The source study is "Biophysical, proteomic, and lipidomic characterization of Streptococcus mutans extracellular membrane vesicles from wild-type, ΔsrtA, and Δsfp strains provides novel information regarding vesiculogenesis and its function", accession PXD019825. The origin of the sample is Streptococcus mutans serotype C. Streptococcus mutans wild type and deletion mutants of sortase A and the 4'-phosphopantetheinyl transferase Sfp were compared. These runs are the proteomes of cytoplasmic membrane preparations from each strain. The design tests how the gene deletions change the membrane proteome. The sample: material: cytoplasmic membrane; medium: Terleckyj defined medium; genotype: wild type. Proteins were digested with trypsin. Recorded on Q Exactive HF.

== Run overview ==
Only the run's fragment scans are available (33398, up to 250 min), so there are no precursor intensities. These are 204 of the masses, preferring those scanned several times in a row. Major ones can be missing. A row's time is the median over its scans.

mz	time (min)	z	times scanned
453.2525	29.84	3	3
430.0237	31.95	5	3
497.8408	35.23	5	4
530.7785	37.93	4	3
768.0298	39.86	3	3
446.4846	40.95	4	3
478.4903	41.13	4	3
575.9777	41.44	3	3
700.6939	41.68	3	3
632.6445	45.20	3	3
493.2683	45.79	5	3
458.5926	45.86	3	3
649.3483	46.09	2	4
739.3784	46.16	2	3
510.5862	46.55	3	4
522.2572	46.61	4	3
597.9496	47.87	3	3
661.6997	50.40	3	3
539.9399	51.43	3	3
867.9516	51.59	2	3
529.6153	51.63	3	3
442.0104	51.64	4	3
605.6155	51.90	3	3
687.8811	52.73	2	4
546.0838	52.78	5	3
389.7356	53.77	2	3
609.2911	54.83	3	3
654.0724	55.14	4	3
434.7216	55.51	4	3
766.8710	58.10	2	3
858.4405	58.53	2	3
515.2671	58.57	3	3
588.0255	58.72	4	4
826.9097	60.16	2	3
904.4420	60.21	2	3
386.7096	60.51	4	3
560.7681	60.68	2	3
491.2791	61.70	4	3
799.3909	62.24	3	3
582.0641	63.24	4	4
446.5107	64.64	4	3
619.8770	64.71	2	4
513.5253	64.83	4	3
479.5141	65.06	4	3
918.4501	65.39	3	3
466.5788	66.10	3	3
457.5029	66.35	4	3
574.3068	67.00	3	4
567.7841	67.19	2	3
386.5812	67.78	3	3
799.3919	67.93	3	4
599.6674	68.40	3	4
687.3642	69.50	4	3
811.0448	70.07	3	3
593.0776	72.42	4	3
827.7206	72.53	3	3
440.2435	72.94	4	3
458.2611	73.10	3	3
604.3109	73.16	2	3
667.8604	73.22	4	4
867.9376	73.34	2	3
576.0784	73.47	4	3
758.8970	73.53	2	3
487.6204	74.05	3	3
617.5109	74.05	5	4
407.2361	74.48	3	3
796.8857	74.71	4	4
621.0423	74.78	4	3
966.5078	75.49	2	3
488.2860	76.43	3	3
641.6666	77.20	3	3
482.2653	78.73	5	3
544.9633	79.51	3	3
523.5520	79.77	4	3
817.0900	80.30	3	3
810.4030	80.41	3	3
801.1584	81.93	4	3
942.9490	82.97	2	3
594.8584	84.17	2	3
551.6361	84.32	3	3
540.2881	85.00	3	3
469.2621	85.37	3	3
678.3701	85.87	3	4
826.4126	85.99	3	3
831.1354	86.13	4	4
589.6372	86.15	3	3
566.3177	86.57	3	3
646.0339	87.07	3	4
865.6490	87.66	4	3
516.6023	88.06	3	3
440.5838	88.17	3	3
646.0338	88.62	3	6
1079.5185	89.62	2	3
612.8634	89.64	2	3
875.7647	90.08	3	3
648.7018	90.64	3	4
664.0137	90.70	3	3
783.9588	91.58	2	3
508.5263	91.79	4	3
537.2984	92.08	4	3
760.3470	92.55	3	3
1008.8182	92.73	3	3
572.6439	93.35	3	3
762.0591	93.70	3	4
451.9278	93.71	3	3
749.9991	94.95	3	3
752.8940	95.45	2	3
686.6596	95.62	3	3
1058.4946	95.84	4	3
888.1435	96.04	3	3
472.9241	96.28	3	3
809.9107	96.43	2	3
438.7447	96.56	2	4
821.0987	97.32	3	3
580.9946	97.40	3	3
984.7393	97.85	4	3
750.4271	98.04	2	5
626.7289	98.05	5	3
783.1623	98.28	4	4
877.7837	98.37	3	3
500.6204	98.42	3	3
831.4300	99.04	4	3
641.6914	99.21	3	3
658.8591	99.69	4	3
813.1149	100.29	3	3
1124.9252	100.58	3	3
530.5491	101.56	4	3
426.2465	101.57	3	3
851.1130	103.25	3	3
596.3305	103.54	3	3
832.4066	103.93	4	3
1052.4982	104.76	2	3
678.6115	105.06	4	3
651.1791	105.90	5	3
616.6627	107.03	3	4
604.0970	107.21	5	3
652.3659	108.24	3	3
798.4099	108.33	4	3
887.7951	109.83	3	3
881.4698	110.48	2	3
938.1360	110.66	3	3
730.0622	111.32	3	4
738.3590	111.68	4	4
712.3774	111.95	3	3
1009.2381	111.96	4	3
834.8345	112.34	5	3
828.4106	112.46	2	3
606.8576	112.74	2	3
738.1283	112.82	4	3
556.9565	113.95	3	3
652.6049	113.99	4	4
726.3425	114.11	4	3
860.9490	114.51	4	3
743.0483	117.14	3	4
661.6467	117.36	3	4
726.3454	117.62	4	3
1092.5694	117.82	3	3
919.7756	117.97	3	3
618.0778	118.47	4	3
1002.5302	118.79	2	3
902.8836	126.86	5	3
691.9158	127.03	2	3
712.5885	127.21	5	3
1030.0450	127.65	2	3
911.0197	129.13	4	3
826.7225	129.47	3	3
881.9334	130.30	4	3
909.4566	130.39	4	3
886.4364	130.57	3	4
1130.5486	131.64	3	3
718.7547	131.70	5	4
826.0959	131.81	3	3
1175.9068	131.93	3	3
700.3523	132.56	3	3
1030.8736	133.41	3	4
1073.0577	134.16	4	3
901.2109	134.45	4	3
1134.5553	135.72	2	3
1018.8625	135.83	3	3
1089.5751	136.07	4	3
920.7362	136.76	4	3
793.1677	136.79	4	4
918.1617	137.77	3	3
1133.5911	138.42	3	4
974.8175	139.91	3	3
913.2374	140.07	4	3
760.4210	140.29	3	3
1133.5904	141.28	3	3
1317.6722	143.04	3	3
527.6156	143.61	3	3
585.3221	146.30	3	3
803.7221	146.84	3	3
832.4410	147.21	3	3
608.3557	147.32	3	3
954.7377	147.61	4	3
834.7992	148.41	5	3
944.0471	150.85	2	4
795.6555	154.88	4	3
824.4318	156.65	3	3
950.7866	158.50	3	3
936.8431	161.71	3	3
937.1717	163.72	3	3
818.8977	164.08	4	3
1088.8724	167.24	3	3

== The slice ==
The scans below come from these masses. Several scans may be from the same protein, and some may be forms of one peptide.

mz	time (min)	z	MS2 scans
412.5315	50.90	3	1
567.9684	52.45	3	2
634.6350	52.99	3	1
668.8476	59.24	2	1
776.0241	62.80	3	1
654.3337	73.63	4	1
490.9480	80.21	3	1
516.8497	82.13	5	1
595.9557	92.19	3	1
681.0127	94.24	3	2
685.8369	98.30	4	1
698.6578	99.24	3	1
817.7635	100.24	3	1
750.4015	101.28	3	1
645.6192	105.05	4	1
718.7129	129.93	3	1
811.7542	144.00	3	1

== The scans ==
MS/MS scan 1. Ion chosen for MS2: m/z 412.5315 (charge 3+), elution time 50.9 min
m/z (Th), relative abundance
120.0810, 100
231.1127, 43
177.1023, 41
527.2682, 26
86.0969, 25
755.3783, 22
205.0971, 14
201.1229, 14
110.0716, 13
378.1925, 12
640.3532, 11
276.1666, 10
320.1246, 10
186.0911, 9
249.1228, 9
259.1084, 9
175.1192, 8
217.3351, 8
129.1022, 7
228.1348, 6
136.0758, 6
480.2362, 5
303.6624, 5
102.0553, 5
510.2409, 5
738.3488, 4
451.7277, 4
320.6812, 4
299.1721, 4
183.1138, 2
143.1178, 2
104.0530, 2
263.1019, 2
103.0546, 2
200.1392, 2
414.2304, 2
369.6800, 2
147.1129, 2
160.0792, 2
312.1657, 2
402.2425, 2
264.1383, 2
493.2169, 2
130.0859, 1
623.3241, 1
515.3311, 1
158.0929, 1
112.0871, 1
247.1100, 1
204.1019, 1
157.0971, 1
Sequence: EFGFDLNHTR
Probability: 99%
Also possible: none in contention
Source protein: DUF4071 domain-containing protein (SMU_606, Q8DV93)
Ion assignments: 175.1192 y1, 276.1666 y2, 527.2682 y4, 264.1383 y4(2+), 640.3532 y5, 320.6812 y5(2+), 755.3783 y6, 378.1925 y6(2+), 451.7277 y7(2+), 480.2362 y8(2+), 158.0929 y1-NH3, 510.2409 y4-NH3, 623.3241 y5-NH3, 312.1657 y5-NH3(2+), 738.3488 y6-NH3, 369.6800 y6-NH3(2+), 259.1084 b2-H2O, 102.0553 a1, 249.1228 a2, 177.1023 internal FG-CO, 200.1392 internal LN-CO, 205.0971 internal FG, 228.1348 internal LN, 263.1019 internal FD, 320.1246 internal GFD, 86.0969 imm L/I, 110.0716 imm H, 112.0871 imm R-NH3, 120.0810 imm F

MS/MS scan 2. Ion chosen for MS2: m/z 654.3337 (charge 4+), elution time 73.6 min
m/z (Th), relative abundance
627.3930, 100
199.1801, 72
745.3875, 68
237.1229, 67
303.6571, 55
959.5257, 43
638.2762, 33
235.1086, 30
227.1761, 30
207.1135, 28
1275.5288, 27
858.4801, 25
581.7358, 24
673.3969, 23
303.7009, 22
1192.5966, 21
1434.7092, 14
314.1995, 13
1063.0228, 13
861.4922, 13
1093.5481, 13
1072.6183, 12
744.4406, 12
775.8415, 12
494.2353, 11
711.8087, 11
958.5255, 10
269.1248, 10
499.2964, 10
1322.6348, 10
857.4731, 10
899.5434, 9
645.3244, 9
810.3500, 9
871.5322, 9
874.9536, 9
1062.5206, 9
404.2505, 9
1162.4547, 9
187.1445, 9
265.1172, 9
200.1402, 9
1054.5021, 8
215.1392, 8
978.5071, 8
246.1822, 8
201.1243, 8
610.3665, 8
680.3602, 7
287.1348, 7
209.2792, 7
Sequence: ILTYNNFGEKLESDESFPIRNK
Probability: 90%
Also possible: none in contention
Source protein: DUF4071 domain-containing protein (SMU_606, Q8DV93)
Ion assignments: 627.3930 y5, 314.1995 y5(2+), 861.4922 y7, 1192.5966 y10, 1434.7092 y12, 874.9536 y15(2+), 1062.5206 y18(2+), 227.1761 b2, 610.3665 y5-NH3, 199.1801 a2, 1063.0228 y18(2+) iso1

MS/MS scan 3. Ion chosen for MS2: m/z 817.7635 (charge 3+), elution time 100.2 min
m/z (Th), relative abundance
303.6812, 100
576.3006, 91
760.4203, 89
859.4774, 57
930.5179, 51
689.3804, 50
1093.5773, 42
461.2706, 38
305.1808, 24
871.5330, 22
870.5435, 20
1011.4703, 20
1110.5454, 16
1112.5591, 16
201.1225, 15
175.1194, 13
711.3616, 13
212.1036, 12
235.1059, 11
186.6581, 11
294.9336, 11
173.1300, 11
Sequence: QKELIEDAQGFVYAVAIN[+0.9840]GVTGK
Probability: 90%
Also possible: none in contention
Source protein: Tryptophan synthase alpha chain (trpA, A0AAX1JZM6)
Ion assignments: 305.1808 y3, 461.2706 y5, 576.3006 y6, 689.3804 y7, 760.4203 y8, 859.4774 y9, 930.5179 y10, 1093.5773 y11, 1112.5591 b10, 201.1225 internal VT, 235.1059 internal YA

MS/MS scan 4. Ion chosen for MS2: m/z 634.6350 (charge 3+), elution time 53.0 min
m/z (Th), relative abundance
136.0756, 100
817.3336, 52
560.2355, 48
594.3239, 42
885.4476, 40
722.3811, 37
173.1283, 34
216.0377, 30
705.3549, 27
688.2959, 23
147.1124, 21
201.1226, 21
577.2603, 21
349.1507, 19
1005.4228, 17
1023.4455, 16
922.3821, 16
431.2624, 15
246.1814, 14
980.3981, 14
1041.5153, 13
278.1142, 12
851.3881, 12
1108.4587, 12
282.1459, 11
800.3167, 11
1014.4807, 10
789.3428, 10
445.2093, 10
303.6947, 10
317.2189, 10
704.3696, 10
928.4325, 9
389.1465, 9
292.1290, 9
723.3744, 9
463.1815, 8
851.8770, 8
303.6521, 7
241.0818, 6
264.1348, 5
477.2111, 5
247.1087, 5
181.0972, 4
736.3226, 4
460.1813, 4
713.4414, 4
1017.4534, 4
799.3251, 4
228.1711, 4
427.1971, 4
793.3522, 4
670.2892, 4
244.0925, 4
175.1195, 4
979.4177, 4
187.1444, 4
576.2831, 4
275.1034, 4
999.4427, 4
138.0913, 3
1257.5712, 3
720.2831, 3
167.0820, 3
Sequence: VTPPSYDQEYQYNAVK
Probability: 99%
Also possible: none in contention
Source protein: DUF4071 domain-containing protein (SMU_606, Q8DV93)
Ion assignments: 147.1124 y1, 246.1814 y2, 317.2189 y3, 431.2624 y4, 594.3239 y5, 722.3811 y6, 885.4476 y7, 1014.4807 y8, 1257.5712 y10, 851.3881 y14(2+), 201.1226 b2, 1017.4534 b9, 228.1711 y2-H2O, 705.3549 y6-NH3, 999.4427 b9-H2O, 173.1283 a2, 244.0925 internal DQ, 264.1348 internal YQ-CO, 278.1142 internal YN, 282.1459 internal PPS, 292.1290 internal YQ, 349.1507 internal YNA, 445.2093 internal PPSY, 463.1815 internal PSYD, 477.2111 internal QYNA, 560.2355 internal PPSYD, 688.2959 internal PPSYDQ, 720.2831 internal PSYDQE, 136.0756 imm Y

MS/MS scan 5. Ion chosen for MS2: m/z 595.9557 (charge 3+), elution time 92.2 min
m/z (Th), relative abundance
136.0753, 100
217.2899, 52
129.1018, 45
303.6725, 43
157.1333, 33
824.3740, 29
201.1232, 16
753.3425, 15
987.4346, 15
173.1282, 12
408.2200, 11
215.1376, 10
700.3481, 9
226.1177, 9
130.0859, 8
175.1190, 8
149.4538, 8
Sequence: AIGESLEVYAESEFNK
Probability: 90%
Also possible: none in contention
Source protein: Serine/threonine-protein kinase MRCK beta (SMU_1158c, Q8DU01)
Ion assignments: 408.2200 y3, 753.3425 y6, 824.3740 y7, 987.4346 y8, 700.3481 b7, 129.1018 y1-H2O, 130.0859 y1-NH3, 157.1333 a2, 173.1282 internal SL-CO, 201.1232 internal SL, 136.0753 imm Y

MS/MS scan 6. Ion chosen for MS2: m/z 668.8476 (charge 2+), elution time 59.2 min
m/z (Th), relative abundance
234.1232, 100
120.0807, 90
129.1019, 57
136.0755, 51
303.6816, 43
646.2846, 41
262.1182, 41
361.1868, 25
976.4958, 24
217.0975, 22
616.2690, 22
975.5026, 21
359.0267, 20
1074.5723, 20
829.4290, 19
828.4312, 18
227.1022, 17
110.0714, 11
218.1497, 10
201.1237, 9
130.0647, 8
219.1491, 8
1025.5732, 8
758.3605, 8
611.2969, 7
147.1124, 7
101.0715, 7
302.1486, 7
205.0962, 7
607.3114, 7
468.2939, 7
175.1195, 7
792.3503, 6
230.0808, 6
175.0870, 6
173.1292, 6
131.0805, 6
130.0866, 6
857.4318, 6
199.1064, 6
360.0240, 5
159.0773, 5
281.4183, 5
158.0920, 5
Sequence: unidentified

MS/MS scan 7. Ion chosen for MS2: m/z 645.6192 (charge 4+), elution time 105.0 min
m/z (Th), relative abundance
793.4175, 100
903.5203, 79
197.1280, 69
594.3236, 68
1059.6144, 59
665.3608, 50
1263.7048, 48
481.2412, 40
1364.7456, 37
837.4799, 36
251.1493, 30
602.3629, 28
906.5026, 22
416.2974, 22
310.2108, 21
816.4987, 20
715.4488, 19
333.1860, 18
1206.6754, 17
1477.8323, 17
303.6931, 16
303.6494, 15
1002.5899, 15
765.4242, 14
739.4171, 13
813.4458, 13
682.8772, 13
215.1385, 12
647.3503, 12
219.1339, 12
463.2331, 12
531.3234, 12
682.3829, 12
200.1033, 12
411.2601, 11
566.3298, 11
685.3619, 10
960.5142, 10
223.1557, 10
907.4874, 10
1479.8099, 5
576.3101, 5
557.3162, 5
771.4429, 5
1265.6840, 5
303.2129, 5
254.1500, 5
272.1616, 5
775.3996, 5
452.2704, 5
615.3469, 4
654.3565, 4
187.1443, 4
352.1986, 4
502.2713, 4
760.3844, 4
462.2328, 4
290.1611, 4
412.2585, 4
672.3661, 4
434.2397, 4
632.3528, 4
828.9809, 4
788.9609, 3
Sequence: HLTEIAQIPVLTGFGVSTLADIKR
Probability: 99%
Also possible: none in contention
Source protein: Tryptophan synthase alpha chain (trpA, A0AAX1JZM6)
Ion assignments: 303.2129 y2, 416.2974 y3, 531.3234 y4, 602.3629 y5, 715.4488 y6, 816.4987 y7, 903.5203 y8, 452.2704 y8(2+), 1002.5899 y9, 1059.6144 y10, 1206.6754 y11, 1263.7048 y12, 632.3528 y12(2+), 1364.7456 y13, 682.8772 y13(2+), 1477.8323 y14, 739.4171 y14(2+), 788.9609 y15(2+), 837.4799 y16(2+), 251.1493 b2, 352.1986 b3, 481.2412 b4, 594.3236 b5, 665.3608 b6, 333.1860 b6(2+), 793.4175 b7, 906.5026 b8, 828.9809 y16-NH3(2+), 463.2331 b4-H2O, 576.3101 b5-H2O, 647.3503 b6-H2O, 775.3996 b7-H2O, 223.1557 a2, 566.3298 a5, 765.4242 a7, 187.1443 internal LT-CO, 197.1280 internal PV, 200.1033 internal AQ, 215.1385 internal LT, 254.1500 internal LTG-H2O, 272.1616 internal LTG, 310.2108 internal IPV, 411.2601 internal PVLT, 615.3469 internal PVLTGF

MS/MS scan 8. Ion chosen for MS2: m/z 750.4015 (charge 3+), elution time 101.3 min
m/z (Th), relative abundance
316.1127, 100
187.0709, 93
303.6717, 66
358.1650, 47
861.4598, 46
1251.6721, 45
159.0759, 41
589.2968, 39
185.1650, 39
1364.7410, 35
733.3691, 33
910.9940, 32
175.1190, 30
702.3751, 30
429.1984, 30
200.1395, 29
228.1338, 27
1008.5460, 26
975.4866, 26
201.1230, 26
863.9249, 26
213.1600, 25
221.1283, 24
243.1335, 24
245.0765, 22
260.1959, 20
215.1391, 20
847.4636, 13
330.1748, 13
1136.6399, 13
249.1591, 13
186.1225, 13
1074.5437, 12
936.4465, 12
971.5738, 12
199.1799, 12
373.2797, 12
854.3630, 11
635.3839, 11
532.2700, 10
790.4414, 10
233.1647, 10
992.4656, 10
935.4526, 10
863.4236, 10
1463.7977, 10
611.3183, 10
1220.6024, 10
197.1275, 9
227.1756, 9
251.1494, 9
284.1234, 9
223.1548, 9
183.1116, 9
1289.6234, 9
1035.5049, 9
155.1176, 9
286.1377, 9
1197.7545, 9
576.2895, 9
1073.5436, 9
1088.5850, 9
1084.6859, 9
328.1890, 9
Sequence: ADELVGSNVIDKNMYNLLLK
Probability: 99%
Also possible: none in contention
Source protein: DUF4071 domain-containing protein (SMU_606, Q8DV93)
Ion assignments: 260.1959 y2, 373.2797 y3, 1008.5460 y8, 1136.6399 y9, 1251.6721 y10, 1364.7410 y11, 861.4598 y15(2+), 910.9940 y16(2+), 187.0709 b2, 316.1127 b3, 429.1984 b4, 159.0759 a2

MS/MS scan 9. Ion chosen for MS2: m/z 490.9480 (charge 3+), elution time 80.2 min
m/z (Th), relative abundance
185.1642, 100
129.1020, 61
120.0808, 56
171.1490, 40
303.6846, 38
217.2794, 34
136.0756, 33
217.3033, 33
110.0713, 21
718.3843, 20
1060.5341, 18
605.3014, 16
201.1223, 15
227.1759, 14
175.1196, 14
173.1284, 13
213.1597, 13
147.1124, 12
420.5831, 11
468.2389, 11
Sequence: LVVVDNLLHSSFK
Probability: 99%
Also possible: none in contention
Source protein: UDP-glucose 4-epimerase (galE, A0AAX1K1M2)
Ion assignments: 147.1124 y1, 468.2389 y4, 605.3014 y5, 718.3843 y6, 1060.5341 y9, 213.1597 b2, 129.1020 y1-H2O, 185.1642 a2, 227.1759 internal LL, 110.0713 imm H, 120.0808 imm F

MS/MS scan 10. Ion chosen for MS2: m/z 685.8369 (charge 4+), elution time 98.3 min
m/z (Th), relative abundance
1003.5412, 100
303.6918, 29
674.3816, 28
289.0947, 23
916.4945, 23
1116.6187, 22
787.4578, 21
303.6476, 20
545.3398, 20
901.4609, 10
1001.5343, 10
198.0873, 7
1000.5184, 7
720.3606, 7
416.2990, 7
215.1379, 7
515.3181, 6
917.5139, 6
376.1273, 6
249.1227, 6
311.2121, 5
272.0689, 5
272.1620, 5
Sequence: C[+57.0215]QSDWEKLTFNNTISELEEIKR
Probability: 90%
Also possible: none in contention
Source protein: DUF4071 domain-containing protein (SMU_606, Q8DV93)
Ion assignments: 416.2990 y3, 545.3398 y4, 674.3816 y5, 787.4578 y6, 916.4945 y7, 1003.5412 y8, 1116.6187 y9, 289.0947 b2, 376.1273 b3, 272.0689 b2-NH3, 215.1379 internal LT, 249.1227 internal TF

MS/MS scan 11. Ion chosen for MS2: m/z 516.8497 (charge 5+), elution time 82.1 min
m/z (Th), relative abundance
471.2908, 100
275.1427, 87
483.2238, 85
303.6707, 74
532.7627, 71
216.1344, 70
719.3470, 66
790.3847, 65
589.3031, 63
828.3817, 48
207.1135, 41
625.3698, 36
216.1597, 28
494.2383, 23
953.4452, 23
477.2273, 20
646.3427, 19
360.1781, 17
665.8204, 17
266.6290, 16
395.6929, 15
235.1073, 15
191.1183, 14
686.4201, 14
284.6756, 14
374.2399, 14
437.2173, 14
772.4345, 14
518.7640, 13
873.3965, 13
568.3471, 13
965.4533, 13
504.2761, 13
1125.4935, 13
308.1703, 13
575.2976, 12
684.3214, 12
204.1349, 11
Sequence: GLHEGMQEEIKDFIYAGSHYQK
Probability: 90%
Also possible: none in contention
Source protein: Tryptophan synthase alpha chain (trpA, A0AAX1JZM6)
Ion assignments: 575.2976 y4, 719.3470 y6, 360.1781 y6(2+), 790.3847 y7, 395.6929 y7(2+), 953.4452 y8, 477.2273 y8(2+), 308.1703 b3, 437.2173 b4, 494.2383 b5, 684.3214 b12(2+)

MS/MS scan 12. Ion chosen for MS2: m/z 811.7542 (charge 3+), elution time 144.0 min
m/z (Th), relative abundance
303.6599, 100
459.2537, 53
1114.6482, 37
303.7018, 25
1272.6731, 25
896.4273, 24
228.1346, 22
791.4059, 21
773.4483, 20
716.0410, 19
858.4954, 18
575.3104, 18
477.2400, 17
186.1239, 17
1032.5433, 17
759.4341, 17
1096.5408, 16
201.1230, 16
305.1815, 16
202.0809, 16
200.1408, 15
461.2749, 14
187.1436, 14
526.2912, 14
Sequence: [-17.0265]-QKELIEDAQGFVYAVAINGVTGK
Probability: 60%
Also possible: none in contention
Source protein: Tryptophan synthase alpha chain (trpA, A0AAX1JZM6), if the peptide is right
Ion assignments: 305.1815 y3, 461.2749 y5, 575.3104 y6, 759.4341 y8, 858.4954 y9, 186.1239 y2-H2O

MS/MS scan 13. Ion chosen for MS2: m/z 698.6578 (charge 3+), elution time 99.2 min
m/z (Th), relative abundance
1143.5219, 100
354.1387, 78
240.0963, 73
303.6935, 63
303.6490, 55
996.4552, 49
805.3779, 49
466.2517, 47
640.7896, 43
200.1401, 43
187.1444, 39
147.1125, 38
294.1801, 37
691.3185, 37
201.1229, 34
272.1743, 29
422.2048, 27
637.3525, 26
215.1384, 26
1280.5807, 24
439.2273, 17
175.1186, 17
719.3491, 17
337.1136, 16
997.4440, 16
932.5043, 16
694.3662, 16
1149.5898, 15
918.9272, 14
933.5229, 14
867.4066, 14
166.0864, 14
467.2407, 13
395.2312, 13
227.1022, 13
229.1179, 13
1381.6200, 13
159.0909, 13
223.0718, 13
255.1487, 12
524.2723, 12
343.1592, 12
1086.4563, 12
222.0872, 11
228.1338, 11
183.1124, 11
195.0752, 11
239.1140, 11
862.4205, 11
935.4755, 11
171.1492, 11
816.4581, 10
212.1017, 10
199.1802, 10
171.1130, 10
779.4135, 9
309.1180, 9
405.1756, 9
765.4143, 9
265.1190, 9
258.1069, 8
Sequence: EQNIDITHFEDDLETFK
Probability: 99%
Also possible: none in contention
Source protein: Serine/threonine-protein kinase MRCK beta (SMU_1158c, Q8DU01)
Ion assignments: 147.1125 y1, 294.1801 y2, 395.2312 y3, 524.2723 y4, 637.3525 y5, 867.4066 y7, 996.4552 y8, 1143.5219 y9, 1280.5807 y10, 640.7896 y10(2+), 1381.6200 y11, 691.3185 y11(2+), 805.3779 y13(2+), 918.9272 y15(2+), 258.1069 b2, 240.0963 b2-H2O, 354.1387 b3-H2O, 187.1444 internal IT-CO, 200.1401 internal NI-CO, 201.1229 internal ID-CO, 215.1384 internal IT, 228.1338 internal NI, 229.1179 internal ID, 239.1140 internal TH, 343.1592 internal NID

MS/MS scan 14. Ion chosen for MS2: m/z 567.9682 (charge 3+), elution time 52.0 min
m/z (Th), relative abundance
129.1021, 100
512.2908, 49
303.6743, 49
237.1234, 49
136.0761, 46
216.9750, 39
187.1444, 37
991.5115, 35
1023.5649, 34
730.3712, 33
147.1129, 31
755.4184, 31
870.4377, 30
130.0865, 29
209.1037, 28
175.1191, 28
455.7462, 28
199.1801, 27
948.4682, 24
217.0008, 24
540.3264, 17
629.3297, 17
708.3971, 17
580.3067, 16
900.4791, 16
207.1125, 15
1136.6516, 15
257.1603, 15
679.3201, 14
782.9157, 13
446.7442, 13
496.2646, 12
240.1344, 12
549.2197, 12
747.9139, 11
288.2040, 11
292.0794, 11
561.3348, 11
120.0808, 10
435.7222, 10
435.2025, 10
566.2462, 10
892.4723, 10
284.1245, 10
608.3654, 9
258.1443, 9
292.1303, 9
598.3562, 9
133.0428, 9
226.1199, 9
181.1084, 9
Sequence: HALRPFSTIIMC[+57.0215]QK
Probability: 99%
Also possible: none in contention
Source protein: DUF4071 domain-containing protein (SMU_606, Q8DV93)
Ion assignments: 147.1129 y1, 435.2025 y3, 566.2462 y4, 679.3201 y5, 782.9157 y13(2+), 209.1037 b2, 455.7462 b8(2+), 1023.5649 b9, 512.2908 b9(2+), 1136.6516 b10, 129.1021 y1-H2O, 130.0865 y1-NH3, 257.1603 y2-H2O, 258.1443 y2-NH3, 549.2197 y4-NH3, 892.4723 b8-H2O, 446.7442 b8-H2O(2+), 181.1084 a2, 120.0808 imm F, 133.0428 imm C(cam)

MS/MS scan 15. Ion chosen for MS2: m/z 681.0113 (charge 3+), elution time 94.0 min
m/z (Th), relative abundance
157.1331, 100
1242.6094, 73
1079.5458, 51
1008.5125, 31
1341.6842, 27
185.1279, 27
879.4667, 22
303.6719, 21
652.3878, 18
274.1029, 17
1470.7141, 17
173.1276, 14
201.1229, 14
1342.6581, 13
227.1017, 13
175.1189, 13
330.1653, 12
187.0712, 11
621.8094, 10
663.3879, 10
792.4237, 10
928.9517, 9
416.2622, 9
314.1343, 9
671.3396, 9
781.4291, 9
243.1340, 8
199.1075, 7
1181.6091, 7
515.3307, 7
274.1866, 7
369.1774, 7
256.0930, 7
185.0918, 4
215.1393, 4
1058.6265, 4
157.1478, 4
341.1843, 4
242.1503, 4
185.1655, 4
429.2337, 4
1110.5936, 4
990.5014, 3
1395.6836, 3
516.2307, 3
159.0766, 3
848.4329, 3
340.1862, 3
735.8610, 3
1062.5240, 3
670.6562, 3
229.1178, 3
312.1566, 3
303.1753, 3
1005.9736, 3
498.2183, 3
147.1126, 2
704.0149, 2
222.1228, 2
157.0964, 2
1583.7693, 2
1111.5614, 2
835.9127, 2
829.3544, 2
Relative to scan 5, the neutral mass is about 255.17 Da heavier. Shifted by that mass: scan 5's y3 to 663.3879 (y5 here), y6 to 1008.5125 (y8 here), y7 to 1079.5458 (y9 here), y8 to 1242.6094 (y10 here).
Sequence: AIGESLEVYAESEFNKVR
Probability: 99%
Also possible: none in contention
Source protein: Serine/threonine-protein kinase MRCK beta (SMU_1158c, Q8DU01)
Ion assignments: 175.1189 y1, 274.1866 y2, 663.3879 y5, 792.4237 y6, 879.4667 y7, 1008.5125 y8, 1079.5458 y9, 1242.6094 y10, 621.8094 y10(2+), 1341.6842 y11, 671.3396 y11(2+), 1470.7141 y12, 735.8610 y12(2+), 835.9127 y14(2+), 928.9517 y16(2+), 185.1279 b2, 242.1503 b3, 990.5014 y8-H2O, 1062.5240 y9-NH3, 157.1331 a2, 159.0766 internal GE-CO, 173.1276 internal SL-CO, 187.0712 internal GE, 201.1229 internal SL, 215.1393 internal LE-CO, 229.1178 internal EV, 243.1340 internal LE, 256.0930 internal GES-H2O, 274.1029 internal GES, 312.1566 internal ESL-H2O, 330.1653 internal ESL, 429.2337 internal SLEV

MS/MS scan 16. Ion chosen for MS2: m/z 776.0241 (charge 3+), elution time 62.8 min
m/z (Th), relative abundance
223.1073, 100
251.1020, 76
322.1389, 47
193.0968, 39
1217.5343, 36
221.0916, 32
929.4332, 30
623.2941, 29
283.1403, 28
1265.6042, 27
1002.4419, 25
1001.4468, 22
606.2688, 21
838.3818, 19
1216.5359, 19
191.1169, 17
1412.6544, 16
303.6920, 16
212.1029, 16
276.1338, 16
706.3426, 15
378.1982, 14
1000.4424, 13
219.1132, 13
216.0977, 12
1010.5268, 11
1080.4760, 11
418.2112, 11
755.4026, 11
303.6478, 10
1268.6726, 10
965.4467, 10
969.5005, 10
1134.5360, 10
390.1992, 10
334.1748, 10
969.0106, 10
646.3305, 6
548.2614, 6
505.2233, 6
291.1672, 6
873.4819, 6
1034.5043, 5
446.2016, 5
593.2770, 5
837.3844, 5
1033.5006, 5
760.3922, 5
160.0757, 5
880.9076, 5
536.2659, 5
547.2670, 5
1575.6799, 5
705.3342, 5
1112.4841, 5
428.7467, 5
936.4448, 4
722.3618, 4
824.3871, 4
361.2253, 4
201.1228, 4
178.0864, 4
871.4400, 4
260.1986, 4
Sequence: SYAFPNAYFGKDNEVSSASGSK
Probability: 99%
Also possible: none in contention
Source protein: Serine/threonine-protein kinase MRCK beta (SMU_1158c, Q8DU01)
Ion assignments: 291.1672 y3, 378.1982 y4, 536.2659 y6, 623.2941 y7, 722.3618 y8, 965.4467 y10, 1080.4760 y11, 1265.6042 y13, 1412.6544 y14, 880.9076 y17(2+), 929.4332 y18(2+), 251.1020 b2, 322.1389 b3, 606.2688 y7-NH3, 705.3342 y8-NH3, 223.1073 a2, 191.1169 internal AF-CO, 212.1029 internal PN, 216.0977 internal ASG, 219.1132 internal AF, 283.1403 internal PNA, 446.2016 internal PNAY

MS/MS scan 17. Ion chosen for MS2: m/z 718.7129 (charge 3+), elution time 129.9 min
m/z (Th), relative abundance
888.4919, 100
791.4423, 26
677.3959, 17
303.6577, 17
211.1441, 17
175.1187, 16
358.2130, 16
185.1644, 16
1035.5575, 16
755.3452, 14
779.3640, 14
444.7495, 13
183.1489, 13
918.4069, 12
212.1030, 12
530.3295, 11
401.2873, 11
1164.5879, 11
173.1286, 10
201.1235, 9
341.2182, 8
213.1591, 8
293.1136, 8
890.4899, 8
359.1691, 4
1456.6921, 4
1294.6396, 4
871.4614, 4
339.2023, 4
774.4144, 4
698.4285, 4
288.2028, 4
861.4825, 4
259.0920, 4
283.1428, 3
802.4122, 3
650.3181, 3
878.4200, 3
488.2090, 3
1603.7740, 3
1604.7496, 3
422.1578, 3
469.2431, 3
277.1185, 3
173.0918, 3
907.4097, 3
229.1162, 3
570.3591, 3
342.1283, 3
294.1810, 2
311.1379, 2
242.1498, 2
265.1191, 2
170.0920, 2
Sequence: VIQPLFYEEFPNFELIR
Probability: 99%
Also possible: none in contention
Source protein: DUF4071 domain-containing protein (SMU_606, Q8DV93)
Ion assignments: 175.1187 y1, 288.2028 y2, 401.2873 y3, 530.3295 y4, 677.3959 y5, 339.2023 y5(2+), 791.4423 y6, 888.4919 y7, 444.7495 y7(2+), 1035.5575 y8, 1456.6921 y11, 1603.7740 y12, 213.1591 b2, 341.2182 b3, 698.4285 b6, 861.4825 b7, 774.4144 y6-NH3, 871.4614 y7-NH3, 185.1644 a2, 183.1489 internal PL-CO, 211.1441 internal PL, 212.1030 internal PN, 242.1498 internal IQ, 259.0920 internal EE, 265.1191 internal YE-CO, 277.1185 internal EF, 283.1428 internal FY-CO, 293.1136 internal YE, 311.1379 internal FY, 358.2130 internal PLF, 359.1691 internal FPN, 422.1578 internal YEE, 650.3181 internal PLFYE, 779.3640 internal PLFYEE

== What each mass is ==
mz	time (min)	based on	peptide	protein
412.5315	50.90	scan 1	EFGFDLNHTR	DUF4071 domain-containing protein (Q8DV93)
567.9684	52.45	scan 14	HALRPFSTIIMC[+57.0215]QK	DUF4071 domain-containing protein (Q8DV93)
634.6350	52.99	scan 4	VTPPSYDQEYQYNAVK	DUF4071 domain-containing protein (Q8DV93)
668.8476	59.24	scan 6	unlabelled	-
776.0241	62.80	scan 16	SYAFPNAYFGKDNEVSSASGSK	Serine/threonine-protein kinase MRCK beta (Q8DU01)
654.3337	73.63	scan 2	ILTYNNFGEKLESDESFPIRNK	DUF4071 domain-containing protein (Q8DV93)
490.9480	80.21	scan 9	LVVVDNLLHSSFK	galE
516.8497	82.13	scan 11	GLHEGMQEEIKDFIYAGSHYQK	trpA
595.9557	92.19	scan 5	AIGESLEVYAESEFNK	Serine/threonine-protein kinase MRCK beta (Q8DU01)
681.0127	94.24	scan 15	AIGESLEVYAESEFNKVR	Serine/threonine-protein kinase MRCK beta (Q8DU01)
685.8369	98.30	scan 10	C[+57.0215]QSDWEKLTFNNTISELEEIKR	DUF4071 domain-containing protein (Q8DV93)
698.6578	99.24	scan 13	EQNIDITHFEDDLETFK	Serine/threonine-protein kinase MRCK beta (Q8DU01)
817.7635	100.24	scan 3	QKELIEDAQGFVYAVAIN[+0.9840]GVTGK	trpA
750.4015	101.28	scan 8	ADELVGSNVIDKNMYNLLLK	DUF4071 domain-containing protein (Q8DV93)
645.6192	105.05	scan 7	HLTEIAQIPVLTGFGVSTLADIKR	trpA
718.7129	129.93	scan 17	VIQPLFYEEFPNFELIR	DUF4071 domain-containing protein (Q8DV93)
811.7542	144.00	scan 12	[-17.0265]-QKELIEDAQGFVYAVAINGVTGK (uncertain)	trpA, if the peptide is right

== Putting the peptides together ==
- Scans 1, 2, 4, 8, 10, 14 and 17: 7 peptides of DUF4071 domain-containing protein (SMU_606, Q8DV93). These scans cover residues 34-70, 93-106, 110-141, 170-185 and 388-409 of its 415 residues.
- Scans 3, 7 and 11: 3 peptides of Tryptophan synthase alpha chain (trpA, A0AAX1JZM6). These scans cover residues 163-185, 199-222 and 239-260 of its 260 residues. Scan 12 may belong here too.
- Scans 5, 13, 15 and 16: 4 peptides of Serine/threonine-protein kinase MRCK beta (SMU_1158c, Q8DU01). These scans cover residues 174-213 and 328-344 of its 418 residues.